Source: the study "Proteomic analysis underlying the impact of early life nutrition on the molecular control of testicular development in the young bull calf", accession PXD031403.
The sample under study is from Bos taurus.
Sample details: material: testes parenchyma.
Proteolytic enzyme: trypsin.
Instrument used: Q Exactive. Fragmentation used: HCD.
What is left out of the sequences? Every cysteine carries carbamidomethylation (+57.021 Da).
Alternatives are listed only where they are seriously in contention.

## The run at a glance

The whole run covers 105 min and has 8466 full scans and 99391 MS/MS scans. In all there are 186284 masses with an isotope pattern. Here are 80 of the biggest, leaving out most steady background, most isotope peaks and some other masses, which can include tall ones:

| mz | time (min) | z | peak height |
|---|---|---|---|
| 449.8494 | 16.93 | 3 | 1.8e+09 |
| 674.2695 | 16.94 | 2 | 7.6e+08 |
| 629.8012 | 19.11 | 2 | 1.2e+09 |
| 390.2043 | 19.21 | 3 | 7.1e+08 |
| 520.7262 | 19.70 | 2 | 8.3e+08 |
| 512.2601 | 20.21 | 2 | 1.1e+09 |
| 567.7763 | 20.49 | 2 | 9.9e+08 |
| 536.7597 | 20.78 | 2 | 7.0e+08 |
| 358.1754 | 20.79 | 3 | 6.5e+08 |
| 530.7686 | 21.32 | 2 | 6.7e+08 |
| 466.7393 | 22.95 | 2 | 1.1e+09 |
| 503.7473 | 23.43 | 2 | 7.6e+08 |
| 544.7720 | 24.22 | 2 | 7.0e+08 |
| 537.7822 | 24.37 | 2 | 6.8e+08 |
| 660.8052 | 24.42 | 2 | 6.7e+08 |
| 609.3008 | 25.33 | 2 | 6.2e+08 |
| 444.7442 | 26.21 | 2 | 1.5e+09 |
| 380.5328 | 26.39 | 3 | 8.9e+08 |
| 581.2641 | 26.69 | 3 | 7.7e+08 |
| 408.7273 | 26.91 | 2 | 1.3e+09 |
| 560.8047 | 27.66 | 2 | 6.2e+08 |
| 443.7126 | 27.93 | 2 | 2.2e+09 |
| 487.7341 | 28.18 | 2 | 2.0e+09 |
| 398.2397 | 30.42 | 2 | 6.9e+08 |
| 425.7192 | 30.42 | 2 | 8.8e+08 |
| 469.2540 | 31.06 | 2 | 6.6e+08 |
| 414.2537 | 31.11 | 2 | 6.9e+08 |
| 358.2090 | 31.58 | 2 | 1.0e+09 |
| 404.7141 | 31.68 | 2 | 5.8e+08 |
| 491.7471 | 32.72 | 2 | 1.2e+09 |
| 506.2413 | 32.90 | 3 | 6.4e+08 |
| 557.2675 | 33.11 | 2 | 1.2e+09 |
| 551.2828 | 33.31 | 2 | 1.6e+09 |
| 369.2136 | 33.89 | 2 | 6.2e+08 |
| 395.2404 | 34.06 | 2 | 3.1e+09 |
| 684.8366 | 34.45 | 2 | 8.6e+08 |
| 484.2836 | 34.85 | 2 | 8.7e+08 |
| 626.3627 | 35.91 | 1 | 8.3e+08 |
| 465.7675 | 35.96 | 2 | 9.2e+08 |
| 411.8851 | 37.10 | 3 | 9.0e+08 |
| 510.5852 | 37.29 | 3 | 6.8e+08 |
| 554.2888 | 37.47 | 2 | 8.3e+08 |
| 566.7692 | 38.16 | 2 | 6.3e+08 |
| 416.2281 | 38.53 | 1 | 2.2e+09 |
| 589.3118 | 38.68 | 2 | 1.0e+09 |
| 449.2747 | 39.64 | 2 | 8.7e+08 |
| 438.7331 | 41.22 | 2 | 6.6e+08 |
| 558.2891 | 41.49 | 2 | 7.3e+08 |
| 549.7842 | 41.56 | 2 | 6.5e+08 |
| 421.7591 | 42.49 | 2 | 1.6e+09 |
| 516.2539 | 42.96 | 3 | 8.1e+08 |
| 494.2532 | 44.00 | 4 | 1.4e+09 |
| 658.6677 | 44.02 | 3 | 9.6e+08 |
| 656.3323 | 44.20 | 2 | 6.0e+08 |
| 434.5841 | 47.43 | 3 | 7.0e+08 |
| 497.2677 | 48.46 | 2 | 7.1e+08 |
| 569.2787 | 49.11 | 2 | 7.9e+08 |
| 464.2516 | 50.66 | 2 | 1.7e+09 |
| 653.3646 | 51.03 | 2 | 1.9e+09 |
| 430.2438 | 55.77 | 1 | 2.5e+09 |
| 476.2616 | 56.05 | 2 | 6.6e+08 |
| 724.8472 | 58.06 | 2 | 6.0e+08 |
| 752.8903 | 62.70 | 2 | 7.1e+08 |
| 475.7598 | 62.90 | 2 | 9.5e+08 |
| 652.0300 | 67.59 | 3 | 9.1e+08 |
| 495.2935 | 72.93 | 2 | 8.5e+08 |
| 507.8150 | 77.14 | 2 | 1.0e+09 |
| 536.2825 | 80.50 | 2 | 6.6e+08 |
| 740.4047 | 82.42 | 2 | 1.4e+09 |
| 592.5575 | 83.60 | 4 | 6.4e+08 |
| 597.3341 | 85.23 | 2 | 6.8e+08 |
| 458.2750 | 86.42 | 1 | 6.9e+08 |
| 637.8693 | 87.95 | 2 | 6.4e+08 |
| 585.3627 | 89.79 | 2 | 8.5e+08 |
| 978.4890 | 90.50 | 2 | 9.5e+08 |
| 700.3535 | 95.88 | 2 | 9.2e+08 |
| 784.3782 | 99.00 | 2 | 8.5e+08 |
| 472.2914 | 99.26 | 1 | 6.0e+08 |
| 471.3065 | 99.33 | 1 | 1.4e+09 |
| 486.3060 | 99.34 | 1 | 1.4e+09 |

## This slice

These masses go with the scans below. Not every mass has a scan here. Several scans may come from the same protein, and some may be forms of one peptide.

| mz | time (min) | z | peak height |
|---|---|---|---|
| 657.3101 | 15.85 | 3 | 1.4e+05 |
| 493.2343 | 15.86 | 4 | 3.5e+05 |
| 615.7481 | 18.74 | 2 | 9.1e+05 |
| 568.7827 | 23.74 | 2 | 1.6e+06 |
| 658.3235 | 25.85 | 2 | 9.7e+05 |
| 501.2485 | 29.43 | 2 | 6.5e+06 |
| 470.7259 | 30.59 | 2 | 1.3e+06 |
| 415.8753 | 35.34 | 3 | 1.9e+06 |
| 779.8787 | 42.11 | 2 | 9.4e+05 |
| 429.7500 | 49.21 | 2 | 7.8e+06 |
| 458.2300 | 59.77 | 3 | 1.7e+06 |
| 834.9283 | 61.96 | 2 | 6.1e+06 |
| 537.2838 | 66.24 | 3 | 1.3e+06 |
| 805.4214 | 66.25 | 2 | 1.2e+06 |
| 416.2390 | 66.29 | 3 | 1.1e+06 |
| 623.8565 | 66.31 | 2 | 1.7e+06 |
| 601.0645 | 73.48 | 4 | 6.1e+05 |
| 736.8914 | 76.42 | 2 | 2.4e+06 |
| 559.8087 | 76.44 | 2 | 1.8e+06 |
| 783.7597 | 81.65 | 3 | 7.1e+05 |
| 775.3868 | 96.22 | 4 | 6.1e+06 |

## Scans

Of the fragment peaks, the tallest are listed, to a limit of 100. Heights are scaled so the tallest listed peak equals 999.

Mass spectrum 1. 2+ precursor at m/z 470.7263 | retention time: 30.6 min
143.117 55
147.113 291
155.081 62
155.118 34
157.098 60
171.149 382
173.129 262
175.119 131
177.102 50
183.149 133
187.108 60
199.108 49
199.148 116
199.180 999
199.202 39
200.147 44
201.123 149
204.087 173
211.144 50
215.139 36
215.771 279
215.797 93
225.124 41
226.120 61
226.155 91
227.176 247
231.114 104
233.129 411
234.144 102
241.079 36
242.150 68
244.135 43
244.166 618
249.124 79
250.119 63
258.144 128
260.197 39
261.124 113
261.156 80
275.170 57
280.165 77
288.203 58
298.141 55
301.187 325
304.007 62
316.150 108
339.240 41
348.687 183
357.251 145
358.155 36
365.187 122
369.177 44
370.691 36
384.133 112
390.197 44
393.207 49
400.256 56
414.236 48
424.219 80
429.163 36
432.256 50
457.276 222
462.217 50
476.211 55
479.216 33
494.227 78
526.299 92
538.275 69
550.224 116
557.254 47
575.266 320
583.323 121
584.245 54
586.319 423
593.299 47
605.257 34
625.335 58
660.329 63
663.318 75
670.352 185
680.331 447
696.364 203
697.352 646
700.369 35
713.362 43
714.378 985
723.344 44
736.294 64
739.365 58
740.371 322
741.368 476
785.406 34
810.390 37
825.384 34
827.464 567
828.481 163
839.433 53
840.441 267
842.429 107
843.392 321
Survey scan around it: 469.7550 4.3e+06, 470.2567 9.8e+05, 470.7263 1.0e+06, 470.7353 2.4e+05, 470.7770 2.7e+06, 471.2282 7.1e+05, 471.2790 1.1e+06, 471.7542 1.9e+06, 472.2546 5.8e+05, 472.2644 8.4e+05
Possible identities:
1. PYSVEMSK (prob. 0.90)
From: COMM domain containing 8 (COMMD8, A0AAA9S8U8)
Ions assigned: 680.331: y6+; 233.129: a2+; 843.392: y7+; 147.113: y1+; 365.187: y3+; 261.124: b2+; 234.144: y2+; 494.227: y4+; 476.211: y4-H2O+; 462.217: p-NH3++; 593.299: y5+; 825.384: y7-H2O+

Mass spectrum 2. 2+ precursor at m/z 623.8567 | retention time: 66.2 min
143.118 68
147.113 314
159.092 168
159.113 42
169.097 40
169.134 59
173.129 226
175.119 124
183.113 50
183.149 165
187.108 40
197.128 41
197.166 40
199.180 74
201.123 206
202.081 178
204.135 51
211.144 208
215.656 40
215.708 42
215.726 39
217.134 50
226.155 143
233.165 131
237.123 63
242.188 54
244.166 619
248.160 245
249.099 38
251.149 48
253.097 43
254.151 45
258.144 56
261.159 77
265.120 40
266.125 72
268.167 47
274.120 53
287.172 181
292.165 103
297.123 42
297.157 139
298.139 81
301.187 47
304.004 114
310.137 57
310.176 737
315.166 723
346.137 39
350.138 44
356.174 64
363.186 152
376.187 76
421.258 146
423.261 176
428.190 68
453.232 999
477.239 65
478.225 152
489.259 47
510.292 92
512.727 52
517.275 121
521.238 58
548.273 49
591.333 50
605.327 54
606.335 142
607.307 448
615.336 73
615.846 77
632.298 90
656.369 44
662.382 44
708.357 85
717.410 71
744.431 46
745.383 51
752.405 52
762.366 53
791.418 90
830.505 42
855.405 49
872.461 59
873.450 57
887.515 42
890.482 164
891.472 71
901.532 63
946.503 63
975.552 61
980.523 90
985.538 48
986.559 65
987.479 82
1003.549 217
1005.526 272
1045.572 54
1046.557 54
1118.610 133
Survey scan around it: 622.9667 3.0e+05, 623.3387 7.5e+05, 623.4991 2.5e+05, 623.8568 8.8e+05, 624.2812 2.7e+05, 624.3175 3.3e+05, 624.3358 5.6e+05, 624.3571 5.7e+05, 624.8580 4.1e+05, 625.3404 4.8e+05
Possible identities:
1. KLDVEASFLPK (prob. 0.99)
From: Inter-alpha-trypsin inhibitor heavy chain H1 (ITIH1, Q0VCM5)
Ions assigned: 244.166: y2+; 147.113: y1+; 1005.526: y9+; 1003.549: b9+; 287.172: y5-H2O++; 890.482: y8+; 226.155: y2-H2O+; 1118.610: y10+; 791.418: y7+; 615.336: p-NH3++; 975.552: a9+; 872.461: b8-H2O+; 873.450: b8-NH3+; 242.188: b2+; 985.538: b9-H2O+; 656.369: b6+; 662.382: y6+

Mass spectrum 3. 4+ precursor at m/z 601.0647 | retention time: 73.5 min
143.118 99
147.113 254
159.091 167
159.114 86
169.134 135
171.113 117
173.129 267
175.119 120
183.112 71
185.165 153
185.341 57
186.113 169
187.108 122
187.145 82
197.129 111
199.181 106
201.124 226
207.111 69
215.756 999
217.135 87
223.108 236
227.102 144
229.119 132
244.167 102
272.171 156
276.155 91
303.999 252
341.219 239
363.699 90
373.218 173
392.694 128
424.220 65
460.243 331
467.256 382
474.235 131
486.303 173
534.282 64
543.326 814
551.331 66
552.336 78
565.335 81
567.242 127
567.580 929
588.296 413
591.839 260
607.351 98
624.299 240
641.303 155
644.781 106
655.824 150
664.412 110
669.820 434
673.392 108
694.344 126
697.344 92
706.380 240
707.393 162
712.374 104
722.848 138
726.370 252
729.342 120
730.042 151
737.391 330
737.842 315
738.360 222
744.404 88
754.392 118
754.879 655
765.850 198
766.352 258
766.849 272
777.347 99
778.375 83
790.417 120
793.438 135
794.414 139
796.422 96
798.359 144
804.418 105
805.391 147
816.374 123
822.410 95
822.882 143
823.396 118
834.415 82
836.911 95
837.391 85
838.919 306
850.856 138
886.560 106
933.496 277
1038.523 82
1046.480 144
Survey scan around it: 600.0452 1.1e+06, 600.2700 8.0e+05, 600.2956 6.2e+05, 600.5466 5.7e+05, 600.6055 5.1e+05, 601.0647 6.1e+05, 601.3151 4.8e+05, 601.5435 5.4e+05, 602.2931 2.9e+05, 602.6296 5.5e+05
Possible identities:
1. LNERPAEHLDYLGVSYGLTPR as its M+1 isotope (prob. 0.99)
From: RNA cytidine acetyltransferase (NAT10, A5D7R3)
Ions assigned: 543.326: y5+; 754.879: b13++; 669.820: b11++; 588.296: b10++; 838.919: b15-H2O++; 726.370: b12++; 706.380: y6+; 373.218: y3+; 486.303: y4+; 272.171: y2+; 474.235: b8++; 175.119: y1+; 804.418: b14++

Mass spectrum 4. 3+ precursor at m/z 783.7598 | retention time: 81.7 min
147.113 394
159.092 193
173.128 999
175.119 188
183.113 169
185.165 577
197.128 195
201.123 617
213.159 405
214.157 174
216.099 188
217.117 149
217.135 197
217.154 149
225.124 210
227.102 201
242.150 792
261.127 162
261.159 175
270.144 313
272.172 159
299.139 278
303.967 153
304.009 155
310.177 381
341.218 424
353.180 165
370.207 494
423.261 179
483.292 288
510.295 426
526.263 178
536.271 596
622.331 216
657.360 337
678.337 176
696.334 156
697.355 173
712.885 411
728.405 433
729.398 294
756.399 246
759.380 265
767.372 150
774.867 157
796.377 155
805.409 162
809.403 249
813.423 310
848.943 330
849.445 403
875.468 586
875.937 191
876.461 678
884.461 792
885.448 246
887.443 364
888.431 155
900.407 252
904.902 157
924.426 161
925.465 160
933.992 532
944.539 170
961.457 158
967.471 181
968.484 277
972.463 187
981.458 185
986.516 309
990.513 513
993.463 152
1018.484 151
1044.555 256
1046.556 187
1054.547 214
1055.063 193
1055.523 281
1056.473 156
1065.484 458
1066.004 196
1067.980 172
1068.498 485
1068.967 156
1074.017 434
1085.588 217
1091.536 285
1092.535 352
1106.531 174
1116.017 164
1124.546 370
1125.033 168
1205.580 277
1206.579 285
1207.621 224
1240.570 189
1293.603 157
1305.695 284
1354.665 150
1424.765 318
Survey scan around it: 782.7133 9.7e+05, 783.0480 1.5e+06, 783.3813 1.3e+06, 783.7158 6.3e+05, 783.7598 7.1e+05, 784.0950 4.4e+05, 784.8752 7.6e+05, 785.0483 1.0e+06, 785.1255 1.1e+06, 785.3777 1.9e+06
Possible identities:
1. LQQLVAANSPELVVQHSAAAFR (prob. 0.99)
From: Uncharacterized protein (LOC516108, F1MEN1)
Ions assigned: 242.150: b2+; 884.461: y17++; 933.992: y18++; 370.207: b3+; 341.218: QLV internal; 712.885: y13++; 849.445: y16++ iso1; 887.443: y8+; 848.943: y16++; 1424.765: y13+; 813.423: y15++; 986.516: y9+; 483.292: b4+; 756.399: y14++; 1085.588: y10+; 622.331: y6+; 225.124: b2-NH3+; 875.937: y17-NH3++; 175.119: y1+; 214.157: a2+; 353.180: b3-NH3+
Likely co-fragmented peptide: VTSVDGHSLASSNTDFAFSLYK [z=3] - 147.113: y1+; 201.123: b2+; 310.177: y2+; 423.261: y3+; 510.295: y4+; 657.360: y5+; 696.334: b7+; 875.468: y7+; 1091.536: y9+; 1205.580: y10+

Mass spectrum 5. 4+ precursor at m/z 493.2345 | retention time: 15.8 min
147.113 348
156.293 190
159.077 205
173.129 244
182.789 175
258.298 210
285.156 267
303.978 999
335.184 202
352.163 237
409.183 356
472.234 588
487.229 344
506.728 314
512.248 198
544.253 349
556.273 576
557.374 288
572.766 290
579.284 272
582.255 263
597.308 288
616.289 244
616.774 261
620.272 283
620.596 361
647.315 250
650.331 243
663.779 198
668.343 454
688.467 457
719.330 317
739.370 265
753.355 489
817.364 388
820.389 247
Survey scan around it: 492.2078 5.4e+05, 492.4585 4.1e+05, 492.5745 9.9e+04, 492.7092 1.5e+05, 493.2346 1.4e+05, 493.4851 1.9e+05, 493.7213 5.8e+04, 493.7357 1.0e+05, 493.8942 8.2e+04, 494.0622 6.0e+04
Possible identities:
1. ASTHTVAASGGGGVNM(+15.99)GSHQK (prob. 0.99)
From: Adducin 3 (ADD3, Q08E01)
Ions assigned: 556.273: y5+; 668.343: b7+; 817.364: y7+; 409.183: y7++; 544.253: y11++; 147.113: y1+; 487.229: y9++; 506.728: y10-H2O++; 572.766: y12++; 597.308: b6+; 579.284: b6-H2O+; 739.370: b8+; 616.289: y13++; 650.331: b7-H2O+; 352.163: y6++; 159.077: b2+

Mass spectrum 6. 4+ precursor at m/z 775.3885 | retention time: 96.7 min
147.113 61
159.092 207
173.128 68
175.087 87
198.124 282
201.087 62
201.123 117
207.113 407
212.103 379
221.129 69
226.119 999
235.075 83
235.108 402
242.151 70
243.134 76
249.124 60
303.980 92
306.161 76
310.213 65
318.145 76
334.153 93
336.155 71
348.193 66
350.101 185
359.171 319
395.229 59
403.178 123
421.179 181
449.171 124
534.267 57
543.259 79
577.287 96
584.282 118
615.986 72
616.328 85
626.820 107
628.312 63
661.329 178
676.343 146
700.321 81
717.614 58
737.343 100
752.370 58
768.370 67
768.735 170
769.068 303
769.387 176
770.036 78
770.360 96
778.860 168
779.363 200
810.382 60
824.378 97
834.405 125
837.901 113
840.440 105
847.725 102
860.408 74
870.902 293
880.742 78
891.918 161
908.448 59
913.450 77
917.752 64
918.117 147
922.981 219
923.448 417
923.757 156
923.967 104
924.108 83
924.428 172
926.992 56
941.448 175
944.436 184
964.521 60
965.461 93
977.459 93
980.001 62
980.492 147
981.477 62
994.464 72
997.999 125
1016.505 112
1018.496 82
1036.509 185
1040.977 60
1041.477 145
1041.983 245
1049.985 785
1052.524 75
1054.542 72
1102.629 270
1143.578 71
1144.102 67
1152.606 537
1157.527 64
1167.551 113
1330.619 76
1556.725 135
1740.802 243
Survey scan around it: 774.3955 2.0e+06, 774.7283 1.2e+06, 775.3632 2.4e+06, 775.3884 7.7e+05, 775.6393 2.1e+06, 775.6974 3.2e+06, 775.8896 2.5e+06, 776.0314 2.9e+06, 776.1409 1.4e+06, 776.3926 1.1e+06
Possible identities:
1. SFISM(+15.99)DVPVLIVNGKDDVHGVEDELAQR (prob. 0.90)
From: Adducin 3 (ADD3, Q08E01)
Ions assigned: 207.113: a2+; 235.108: b2+; 834.405: y15++; 1016.505: y9+; 626.820: y11++; 923.967: b17++; 577.287: y10++; 860.408: y7+; 348.193: b3+

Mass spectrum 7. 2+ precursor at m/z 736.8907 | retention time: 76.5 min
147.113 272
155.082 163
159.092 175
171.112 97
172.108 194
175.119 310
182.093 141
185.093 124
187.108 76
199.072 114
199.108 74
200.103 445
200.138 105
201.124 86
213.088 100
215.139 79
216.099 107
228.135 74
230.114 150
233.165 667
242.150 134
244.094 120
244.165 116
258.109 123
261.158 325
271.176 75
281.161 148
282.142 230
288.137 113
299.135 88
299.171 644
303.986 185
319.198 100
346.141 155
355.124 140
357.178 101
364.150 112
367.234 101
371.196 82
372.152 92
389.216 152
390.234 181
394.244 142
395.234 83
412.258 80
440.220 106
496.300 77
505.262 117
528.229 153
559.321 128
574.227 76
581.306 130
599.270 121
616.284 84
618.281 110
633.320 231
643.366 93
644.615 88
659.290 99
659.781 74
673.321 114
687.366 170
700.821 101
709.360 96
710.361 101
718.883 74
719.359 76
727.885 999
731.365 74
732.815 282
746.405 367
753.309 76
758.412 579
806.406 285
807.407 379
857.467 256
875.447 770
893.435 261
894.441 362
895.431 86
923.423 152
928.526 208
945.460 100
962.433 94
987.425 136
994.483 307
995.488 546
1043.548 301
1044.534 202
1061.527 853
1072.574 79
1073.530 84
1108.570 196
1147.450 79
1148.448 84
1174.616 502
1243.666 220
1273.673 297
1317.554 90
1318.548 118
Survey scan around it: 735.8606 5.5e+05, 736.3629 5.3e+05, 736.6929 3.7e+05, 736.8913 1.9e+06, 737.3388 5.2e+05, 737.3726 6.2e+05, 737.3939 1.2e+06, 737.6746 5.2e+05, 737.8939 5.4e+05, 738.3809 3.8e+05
Possible identities:
1. QAVLWEIQDATAK (prob. 0.99)
From: Antigen peptide transporter 2 (TAP2, Q32S33)
Ions assigned: 727.885: p-H2O++; 1061.527: y9+; 875.447: y8+; 299.171: b3+; 1174.616: y10+; 200.103: b2+; 746.405: y7+; 1273.673: y11+; 147.113: y1+; 633.320: y6+; 282.142: b3-NH3+; 172.108: a2+; 390.234: y4+; 159.092: Imm-W; 281.161: b3-H2O+; 394.244: b4-H2O+; 182.093: b2-H2O+; 581.306: b5-NH3+; 505.262: y5+; 200.138: y2-H2O+; 357.178: IQD internal; 319.198: y3+; 201.124: y2-NH3+; 412.258: b4+; 271.176: a3+
Likely co-fragmented peptide: FIQENIFGICPHM(+15.99)TEDNK [z=3] - 261.158: b2+; 389.216: b3+; 753.309: y6+; 987.425: y8+; 1147.450: y9+; 1317.554: y11+

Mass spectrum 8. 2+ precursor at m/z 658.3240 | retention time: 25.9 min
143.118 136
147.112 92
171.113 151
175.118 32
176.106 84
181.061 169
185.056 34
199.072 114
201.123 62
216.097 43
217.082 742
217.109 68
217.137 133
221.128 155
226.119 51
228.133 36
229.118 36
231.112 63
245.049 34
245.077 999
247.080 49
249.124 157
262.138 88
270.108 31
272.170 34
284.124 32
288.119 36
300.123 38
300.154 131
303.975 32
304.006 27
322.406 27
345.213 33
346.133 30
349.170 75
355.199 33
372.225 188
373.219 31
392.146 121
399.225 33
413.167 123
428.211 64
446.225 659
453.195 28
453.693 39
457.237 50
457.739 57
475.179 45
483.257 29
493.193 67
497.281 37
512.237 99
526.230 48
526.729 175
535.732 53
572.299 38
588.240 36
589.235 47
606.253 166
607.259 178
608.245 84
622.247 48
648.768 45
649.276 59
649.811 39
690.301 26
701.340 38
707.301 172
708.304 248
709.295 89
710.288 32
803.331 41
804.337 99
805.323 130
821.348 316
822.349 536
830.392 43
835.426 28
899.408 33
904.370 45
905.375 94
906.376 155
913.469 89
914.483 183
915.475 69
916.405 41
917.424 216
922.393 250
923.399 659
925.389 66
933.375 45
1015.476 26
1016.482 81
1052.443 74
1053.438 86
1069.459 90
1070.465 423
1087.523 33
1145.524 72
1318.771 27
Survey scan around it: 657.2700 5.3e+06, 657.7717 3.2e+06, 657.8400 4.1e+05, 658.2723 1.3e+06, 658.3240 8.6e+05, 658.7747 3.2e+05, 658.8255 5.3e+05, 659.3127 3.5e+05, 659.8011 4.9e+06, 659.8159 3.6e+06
Possible identities:
1. AVEVSEEAEPQK (prob. 0.90)
From: Histone-lysine N-methyltransferase 2D (KMT2D, E1B9N8)
Ions assigned: 917.424: y8+; 372.225: y3+; 171.113: b2+; 143.118: a2+; 300.154: b3+; 147.112: y1+; 1016.482: y9+; 1145.524: y10+; 830.392: y7+; 649.811: p-NH3++; 701.340: y6+; 572.299: y5+; 355.199: y3-NH3+; 899.408: y8-H2O+; 399.225: b4+; 483.257: y4-H2O+
Likely co-fragmented peptide: DEFTNTCPSDK [z=2] - 245.077: b2+; 262.138: y2+; 349.170: y3+; 392.146: b3+; 446.225: y4+; 493.193: b4+; 606.253: y5+; 707.301: y6+; 821.348: y7+; 922.393: y8+; 1069.459: y9+

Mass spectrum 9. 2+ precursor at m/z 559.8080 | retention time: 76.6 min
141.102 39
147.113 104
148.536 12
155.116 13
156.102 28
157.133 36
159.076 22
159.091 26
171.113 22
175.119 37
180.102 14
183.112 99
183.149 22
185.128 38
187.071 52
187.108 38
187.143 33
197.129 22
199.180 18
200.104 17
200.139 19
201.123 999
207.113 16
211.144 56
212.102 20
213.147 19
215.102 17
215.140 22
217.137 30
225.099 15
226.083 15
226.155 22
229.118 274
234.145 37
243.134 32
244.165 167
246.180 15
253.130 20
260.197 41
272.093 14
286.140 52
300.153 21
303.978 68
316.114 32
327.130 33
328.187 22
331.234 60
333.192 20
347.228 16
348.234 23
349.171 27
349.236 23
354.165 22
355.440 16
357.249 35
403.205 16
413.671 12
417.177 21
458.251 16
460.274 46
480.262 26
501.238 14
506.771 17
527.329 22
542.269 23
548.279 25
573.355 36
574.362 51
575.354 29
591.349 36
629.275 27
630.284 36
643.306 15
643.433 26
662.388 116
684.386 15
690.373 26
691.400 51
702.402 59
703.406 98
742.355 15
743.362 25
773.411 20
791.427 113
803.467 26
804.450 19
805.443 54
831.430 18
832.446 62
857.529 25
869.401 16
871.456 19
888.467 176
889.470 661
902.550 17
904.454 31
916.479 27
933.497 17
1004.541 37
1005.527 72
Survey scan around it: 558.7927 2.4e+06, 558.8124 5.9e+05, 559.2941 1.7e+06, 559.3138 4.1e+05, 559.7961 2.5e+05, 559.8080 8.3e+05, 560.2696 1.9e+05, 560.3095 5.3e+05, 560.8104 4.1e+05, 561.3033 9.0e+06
Compared with scan 2, the neutral mass is about 128.10 Da lighter. Recurring here: that scan's y1+, y2+, y6+, y7+ and y9+.
Possible identities:
1. LDVEASFLPK (prob. 0.99)
From: Inter-alpha-trypsin inhibitor heavy chain H1 (ITIH1, Q0VCM5)
Ions assigned: 201.123: a2+; 229.118: b2+; 244.165: y2+; 662.388: y6+; 791.427: y7+; 147.113: y1+; 1005.527: y9+; 591.349: y5+; 357.249: y3+; 328.187: b3+; 226.155: y2-H2O+; 300.153: VEA internal

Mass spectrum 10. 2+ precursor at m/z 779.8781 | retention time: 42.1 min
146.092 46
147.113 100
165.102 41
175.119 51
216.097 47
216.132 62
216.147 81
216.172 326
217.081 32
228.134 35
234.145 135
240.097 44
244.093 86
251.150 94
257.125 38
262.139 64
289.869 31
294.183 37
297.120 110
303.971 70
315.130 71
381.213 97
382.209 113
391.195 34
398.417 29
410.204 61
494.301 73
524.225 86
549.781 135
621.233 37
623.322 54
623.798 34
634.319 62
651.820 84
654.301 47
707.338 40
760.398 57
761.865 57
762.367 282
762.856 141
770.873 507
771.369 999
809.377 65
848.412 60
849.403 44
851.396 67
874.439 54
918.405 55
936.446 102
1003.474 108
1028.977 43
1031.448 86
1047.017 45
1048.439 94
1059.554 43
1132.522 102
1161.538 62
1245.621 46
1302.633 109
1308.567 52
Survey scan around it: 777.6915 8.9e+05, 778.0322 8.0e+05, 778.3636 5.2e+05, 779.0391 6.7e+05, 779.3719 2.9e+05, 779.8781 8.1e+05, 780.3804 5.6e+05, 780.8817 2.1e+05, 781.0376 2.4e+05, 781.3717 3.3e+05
Possible identities:
1. QQGLEENHELFSK (prob. 0.99)
From: Adducin 3 (ADD3, Q08E01)
Ions assigned: 771.369: p-NH3++; 770.873: p-H2O++; 234.145: y2+; 297.120: b3-NH3+; 1302.633: y11+; 1003.474: y8+; 1132.522: y9+; 147.113: y1+; 381.213: y3+; 1048.439: b9-NH3+; 244.093: EN internal; 524.225: b9-H2O++; 651.820: y11++; 494.301: y4+; 216.132: y2-H2O+; 410.204: b4-NH3+; 760.398: y6+; 918.405: b8-H2O+; 874.439: y7+; 1308.567: b11-NH3+; 216.097: EN-CO internal; 654.301: b11-H2O++; 1245.621: y10+; 240.097: b2-NH3+; 707.338: y12-NH3++; 257.125: b2+

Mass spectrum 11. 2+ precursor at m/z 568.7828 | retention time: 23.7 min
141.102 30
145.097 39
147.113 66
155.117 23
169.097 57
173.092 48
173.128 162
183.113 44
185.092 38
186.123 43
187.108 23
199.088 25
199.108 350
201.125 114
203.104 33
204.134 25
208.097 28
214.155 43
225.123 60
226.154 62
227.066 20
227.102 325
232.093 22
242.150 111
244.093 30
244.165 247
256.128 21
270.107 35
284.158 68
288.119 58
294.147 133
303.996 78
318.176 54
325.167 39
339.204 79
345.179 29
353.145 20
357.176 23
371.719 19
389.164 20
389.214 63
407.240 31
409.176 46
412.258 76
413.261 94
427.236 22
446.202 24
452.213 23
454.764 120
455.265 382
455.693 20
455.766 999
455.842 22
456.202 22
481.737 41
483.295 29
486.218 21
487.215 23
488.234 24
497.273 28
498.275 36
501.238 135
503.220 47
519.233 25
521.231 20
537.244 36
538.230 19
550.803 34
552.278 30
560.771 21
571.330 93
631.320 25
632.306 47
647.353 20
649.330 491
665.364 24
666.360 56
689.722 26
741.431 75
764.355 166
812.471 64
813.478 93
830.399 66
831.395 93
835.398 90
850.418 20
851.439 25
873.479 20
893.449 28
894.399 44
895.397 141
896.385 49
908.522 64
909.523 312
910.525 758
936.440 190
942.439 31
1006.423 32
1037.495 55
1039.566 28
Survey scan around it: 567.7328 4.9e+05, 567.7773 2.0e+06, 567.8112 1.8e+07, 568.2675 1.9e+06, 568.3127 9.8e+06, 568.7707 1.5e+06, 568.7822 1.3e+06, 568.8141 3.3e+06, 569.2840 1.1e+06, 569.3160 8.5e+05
Possible identities:
1. VTTADPYANGK (prob. 0.99)
From: Large ribosomal subunit protein bL19m (MRPL19, Q2HJI0)
Ions assigned: 649.330: y6+; 936.440: y9+; 764.355: y7+; 173.128: a2+; 201.125: b2+; 835.398: y8+; 284.158: b3-H2O+; 147.113: y1+; 389.214: y4+; 288.119: TAD internal; 1037.495: y10+; 318.176: y3+; 632.306: y6-NH3+; 183.113: b2-H2O+; 186.123: y2-H2O+; 325.167: y6++; 270.107: TAD-H2O internal; 552.278: y5+; 204.134: y2+; 488.234: b5+; 446.202: PYAN internal; 187.108: y2-NH3+; 389.164: TTAD internal

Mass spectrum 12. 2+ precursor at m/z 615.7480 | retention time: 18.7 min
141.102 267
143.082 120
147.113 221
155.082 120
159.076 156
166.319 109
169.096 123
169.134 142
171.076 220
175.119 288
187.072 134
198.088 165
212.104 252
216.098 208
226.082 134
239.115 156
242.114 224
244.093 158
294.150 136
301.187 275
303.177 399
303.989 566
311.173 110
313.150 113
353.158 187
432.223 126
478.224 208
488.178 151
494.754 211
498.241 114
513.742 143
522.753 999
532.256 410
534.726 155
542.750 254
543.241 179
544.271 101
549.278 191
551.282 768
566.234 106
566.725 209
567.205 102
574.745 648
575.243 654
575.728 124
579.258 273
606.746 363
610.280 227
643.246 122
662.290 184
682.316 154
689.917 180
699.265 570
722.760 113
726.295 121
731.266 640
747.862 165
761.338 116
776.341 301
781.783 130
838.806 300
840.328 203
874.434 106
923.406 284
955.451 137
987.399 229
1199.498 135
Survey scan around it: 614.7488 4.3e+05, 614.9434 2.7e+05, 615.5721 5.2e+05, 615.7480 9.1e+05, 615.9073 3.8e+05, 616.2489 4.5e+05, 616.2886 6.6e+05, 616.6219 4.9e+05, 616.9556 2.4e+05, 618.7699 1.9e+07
Possible identities:
1. QDFNM(+15.99)M(+15.99)EQR (prob. 0.99)
From: Adducin 3 (ADD3, Q08E01)
Ions assigned: 303.177: y2+; 606.746: p-H2O++; 776.341: y6-CH4SO+; 175.119: y1+; 923.406: y7-CH4SO+; 579.258: y4+; 987.399: y7+; 216.098: a2+; 840.328: y6+; 662.290: y5-CH4SO+; 244.093: b2+; 488.178: b4-NH3+; 226.082: b2-H2O+; 432.223: y3+; 726.295: y5+

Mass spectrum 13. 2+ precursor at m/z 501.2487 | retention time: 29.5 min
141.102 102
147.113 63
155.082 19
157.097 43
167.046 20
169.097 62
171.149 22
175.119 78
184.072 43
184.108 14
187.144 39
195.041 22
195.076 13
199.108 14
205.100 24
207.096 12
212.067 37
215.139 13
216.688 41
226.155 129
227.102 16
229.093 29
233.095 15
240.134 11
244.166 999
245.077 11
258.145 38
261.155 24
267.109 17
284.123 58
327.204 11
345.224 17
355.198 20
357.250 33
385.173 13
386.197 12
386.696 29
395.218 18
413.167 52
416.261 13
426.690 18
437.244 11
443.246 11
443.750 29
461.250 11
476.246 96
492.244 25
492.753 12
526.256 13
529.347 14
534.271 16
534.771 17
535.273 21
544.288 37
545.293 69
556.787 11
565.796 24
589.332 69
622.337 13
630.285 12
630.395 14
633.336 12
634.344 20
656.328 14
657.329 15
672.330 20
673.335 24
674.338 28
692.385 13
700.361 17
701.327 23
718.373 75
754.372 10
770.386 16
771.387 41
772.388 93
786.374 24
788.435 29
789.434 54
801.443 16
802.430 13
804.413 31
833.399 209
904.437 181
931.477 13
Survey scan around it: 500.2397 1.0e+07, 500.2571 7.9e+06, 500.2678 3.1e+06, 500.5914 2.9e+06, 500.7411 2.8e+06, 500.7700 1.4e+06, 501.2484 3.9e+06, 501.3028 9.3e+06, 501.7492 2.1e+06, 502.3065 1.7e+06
Possible identities:
1. PADEISVDR (prob. 0.90)
Ions assigned: 833.399: y7+; 904.437: y8+; 141.102: a2+; 476.246: y4+; 175.119: y1+; 718.373: y6+; 589.332: y5+; 169.097: b2+; 284.123: b3+; 413.167: b4+; 492.244: p-H2O++; 700.361: y6-H2O+; 526.256: b5+; 385.173: a4+

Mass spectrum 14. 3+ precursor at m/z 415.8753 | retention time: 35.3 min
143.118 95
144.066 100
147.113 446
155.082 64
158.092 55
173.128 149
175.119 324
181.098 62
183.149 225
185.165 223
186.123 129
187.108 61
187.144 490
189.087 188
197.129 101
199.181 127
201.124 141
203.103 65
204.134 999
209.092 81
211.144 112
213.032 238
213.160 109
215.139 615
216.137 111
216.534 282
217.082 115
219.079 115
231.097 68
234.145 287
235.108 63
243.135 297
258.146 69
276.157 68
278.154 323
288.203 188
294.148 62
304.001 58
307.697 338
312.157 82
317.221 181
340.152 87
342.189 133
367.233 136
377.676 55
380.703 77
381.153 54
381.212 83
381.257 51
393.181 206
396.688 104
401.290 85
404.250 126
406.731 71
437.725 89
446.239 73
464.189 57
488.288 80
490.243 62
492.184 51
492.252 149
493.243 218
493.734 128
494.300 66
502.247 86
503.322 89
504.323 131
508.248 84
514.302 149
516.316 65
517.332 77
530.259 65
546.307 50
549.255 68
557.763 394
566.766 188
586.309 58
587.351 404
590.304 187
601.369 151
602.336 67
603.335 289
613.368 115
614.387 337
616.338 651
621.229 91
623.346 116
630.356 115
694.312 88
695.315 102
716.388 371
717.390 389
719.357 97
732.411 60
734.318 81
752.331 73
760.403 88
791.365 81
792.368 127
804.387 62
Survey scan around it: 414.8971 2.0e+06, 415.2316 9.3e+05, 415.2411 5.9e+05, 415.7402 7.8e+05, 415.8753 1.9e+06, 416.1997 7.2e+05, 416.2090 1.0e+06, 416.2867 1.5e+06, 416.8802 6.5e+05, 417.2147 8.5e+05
Compared with scan 10, the neutral mass is about 313.14 Da lighter. Recurring here: that scan's y1+, y2+, y3+, y4+ and y6+.
Possible identities:
1. LEENHELFSK (prob. 0.99)
From: Adducin 3 (ADD3, Q08E01)
Ions assigned: 215.139: a2+; 147.113: y1+; 557.763: y9-H2O++; 243.135: b2+; 234.145: y2+; 493.243: y8-H2O++; 566.766: y9++; 493.734: y8-NH3++; 623.346: y5+; 216.137: y2-H2O+; 437.725: y7++; 760.403: y6+; 502.247: y8++; 381.212: y3+; 734.318: b6-H2O+; 380.703: y6++; 752.331: b6+; 494.300: y4+; 381.153: ENH internal

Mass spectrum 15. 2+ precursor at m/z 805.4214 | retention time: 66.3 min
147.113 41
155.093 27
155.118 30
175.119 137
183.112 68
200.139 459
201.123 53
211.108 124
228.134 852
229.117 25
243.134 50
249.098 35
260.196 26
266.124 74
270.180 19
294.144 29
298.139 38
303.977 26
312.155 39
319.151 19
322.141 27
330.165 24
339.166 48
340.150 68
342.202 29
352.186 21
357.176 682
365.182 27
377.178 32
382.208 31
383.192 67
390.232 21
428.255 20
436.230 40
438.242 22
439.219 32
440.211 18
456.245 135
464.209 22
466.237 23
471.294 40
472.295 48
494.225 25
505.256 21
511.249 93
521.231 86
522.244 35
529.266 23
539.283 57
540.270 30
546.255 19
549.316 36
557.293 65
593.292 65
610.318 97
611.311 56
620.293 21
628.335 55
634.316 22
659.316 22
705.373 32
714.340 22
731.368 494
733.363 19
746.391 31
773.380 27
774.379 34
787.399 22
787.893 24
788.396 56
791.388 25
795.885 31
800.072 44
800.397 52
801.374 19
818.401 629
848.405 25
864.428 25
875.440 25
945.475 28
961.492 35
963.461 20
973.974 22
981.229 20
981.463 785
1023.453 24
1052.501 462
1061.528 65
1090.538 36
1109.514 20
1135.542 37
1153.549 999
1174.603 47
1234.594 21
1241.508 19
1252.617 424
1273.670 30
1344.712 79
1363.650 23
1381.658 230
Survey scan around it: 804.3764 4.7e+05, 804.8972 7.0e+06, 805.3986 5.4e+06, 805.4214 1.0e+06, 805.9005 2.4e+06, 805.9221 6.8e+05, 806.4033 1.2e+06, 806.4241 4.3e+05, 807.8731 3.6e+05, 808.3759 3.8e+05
Compared with scan 7, this peptide measures about 137.06 Da heavier. Shared peaks include scan 7's y1+, y4+, y5+, y7+, y8+, y9+, y10+ and y11+. Moved by the same mass: that scan's b3+ to 436.230 (b4+ here), b4+ to 549.316 (b5+ here).
Possible identities:
1. HQAVLWEIQDATAK (prob. 0.90)
From: Antigen peptide transporter 2 (TAP2, Q32S33)
Ions assigned: 200.139: y2-H2O+; 1344.712: y12+; 266.124: b2+; 1061.528: y9+; 628.335: y11-H2O++; 201.123: y2-NH3+; 1174.603: y10+; 147.113: y1+; 436.230: b4+; 549.316: b5+; 249.098: b2-NH3+; 746.391: y7+; 1273.670: y11+; 875.440: y8+; 864.428: b7+; 390.232: y4+; 505.256: y5+; 319.151: b3-H2O+
Likely co-fragmented peptide: NLEVTAYSPLGSSDR [z=2] - 175.119: y1+; 228.134: b2+; 357.176: b3+; 377.178: y3+; 456.245: b4+; 464.209: y4+; 521.231: y5+; 557.293: b5+; 634.316: y6+; 731.368: y7+; 791.388: b7+; 818.401: y8+; 981.463: y9+; 1052.501: y10+; 1153.549: y11+; 1252.617: y12+; 1381.658: y13+

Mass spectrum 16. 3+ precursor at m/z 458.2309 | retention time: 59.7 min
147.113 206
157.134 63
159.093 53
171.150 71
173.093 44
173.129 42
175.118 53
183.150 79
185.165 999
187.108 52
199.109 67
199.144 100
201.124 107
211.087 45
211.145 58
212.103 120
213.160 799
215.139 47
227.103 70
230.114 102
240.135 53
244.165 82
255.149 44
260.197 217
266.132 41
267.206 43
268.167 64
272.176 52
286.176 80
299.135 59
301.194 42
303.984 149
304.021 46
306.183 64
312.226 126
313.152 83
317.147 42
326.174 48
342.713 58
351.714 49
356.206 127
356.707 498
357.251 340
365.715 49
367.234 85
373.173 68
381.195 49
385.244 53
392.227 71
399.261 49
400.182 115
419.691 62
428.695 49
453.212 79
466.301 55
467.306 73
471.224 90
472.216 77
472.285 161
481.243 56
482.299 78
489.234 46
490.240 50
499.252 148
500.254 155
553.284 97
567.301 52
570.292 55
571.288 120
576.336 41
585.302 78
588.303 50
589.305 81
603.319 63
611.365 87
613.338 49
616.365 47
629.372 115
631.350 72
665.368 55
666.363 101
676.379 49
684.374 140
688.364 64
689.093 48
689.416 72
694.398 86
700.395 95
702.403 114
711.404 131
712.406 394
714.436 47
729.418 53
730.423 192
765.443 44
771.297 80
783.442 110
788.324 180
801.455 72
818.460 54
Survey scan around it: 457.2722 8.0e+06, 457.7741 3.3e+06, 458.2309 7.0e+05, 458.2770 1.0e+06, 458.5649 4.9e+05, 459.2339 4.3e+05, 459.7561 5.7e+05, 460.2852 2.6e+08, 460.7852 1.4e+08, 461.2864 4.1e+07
Possible identities:
1. KEDWNDIDPIK (prob. 0.90)
From: Polypeptide N-acetylgalactosaminyltransferase (GALNT2, E1BB48)
Ions assigned: 357.251: y3+; 260.197: y2+; 147.113: y1+; 788.324: b6+; 472.285: y4+; 700.395: y6+; 771.297: b6-NH3+; 373.173: b3+; 159.093: Imm-W; 240.135: b2-H2O+

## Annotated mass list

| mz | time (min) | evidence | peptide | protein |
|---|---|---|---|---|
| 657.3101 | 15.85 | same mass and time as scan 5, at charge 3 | ASTHTVAASGGGGVNM(+15.99)GSHQK | ADD3 |
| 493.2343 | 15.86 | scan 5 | ASTHTVAASGGGGVNM(+15.99)GSHQK | ADD3 |
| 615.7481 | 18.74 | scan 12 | QDFNM(+15.99)M(+15.99)EQR | ADD3 |
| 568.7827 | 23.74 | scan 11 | VTTADPYANGK | MRPL19 |
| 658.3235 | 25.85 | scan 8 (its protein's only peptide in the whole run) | AVEVSEEAEPQK | KMT2D (rests on one peptide) |
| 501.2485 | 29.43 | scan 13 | PADEISVDR | - |
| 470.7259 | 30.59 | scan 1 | PYSVEMSK | COMMD8 |
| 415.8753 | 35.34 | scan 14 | LEENHELFSK | ADD3 |
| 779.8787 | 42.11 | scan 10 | QQGLEENHELFSK | ADD3 |
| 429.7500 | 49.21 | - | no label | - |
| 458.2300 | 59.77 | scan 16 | KEDWNDIDPIK | GALNT2 |
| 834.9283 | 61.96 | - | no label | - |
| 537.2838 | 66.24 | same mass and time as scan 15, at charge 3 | HQAVLWEIQDATAK | TAP2 |
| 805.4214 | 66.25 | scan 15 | HQAVLWEIQDATAK | TAP2 |
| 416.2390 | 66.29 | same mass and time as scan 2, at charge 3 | KLDVEASFLPK | ITIH1 |
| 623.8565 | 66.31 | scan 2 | KLDVEASFLPK | ITIH1 |
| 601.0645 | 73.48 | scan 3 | LNERPAEHLDYLGVSYGLTPR as its M+1 isotope | NAT10 |
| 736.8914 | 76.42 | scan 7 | QAVLWEIQDATAK | TAP2 |
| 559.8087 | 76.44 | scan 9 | LDVEASFLPK | ITIH1 |
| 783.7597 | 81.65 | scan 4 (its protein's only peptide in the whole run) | LQQLVAANSPELVVQHSAAAFR | Uncharacterized protein (F1MEN1) (rests on one peptide) |
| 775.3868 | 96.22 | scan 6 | SFISM(+15.99)DVPVLIVNGKDDVHGVEDELAQR | ADD3 |

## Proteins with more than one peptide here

- Scans 2 and 9: 2 peptides of Inter-alpha-trypsin inhibitor heavy chain H1 (ITIH1, Q0VCM5). These scans cover residues 199-209 of its 906 residues.
- Scans 5, 6, 10, 12 and 14: 5 peptides of Adducin 3 (ADD3, Q08E01). These scans cover residues 47-55, 343-363 and 573-613 of its 674 residues.
- Scans 7 and 15: 2 peptides of Antigen peptide transporter 2 (TAP2, Q32S33). These scans cover residues 305-318 of its 711 residues.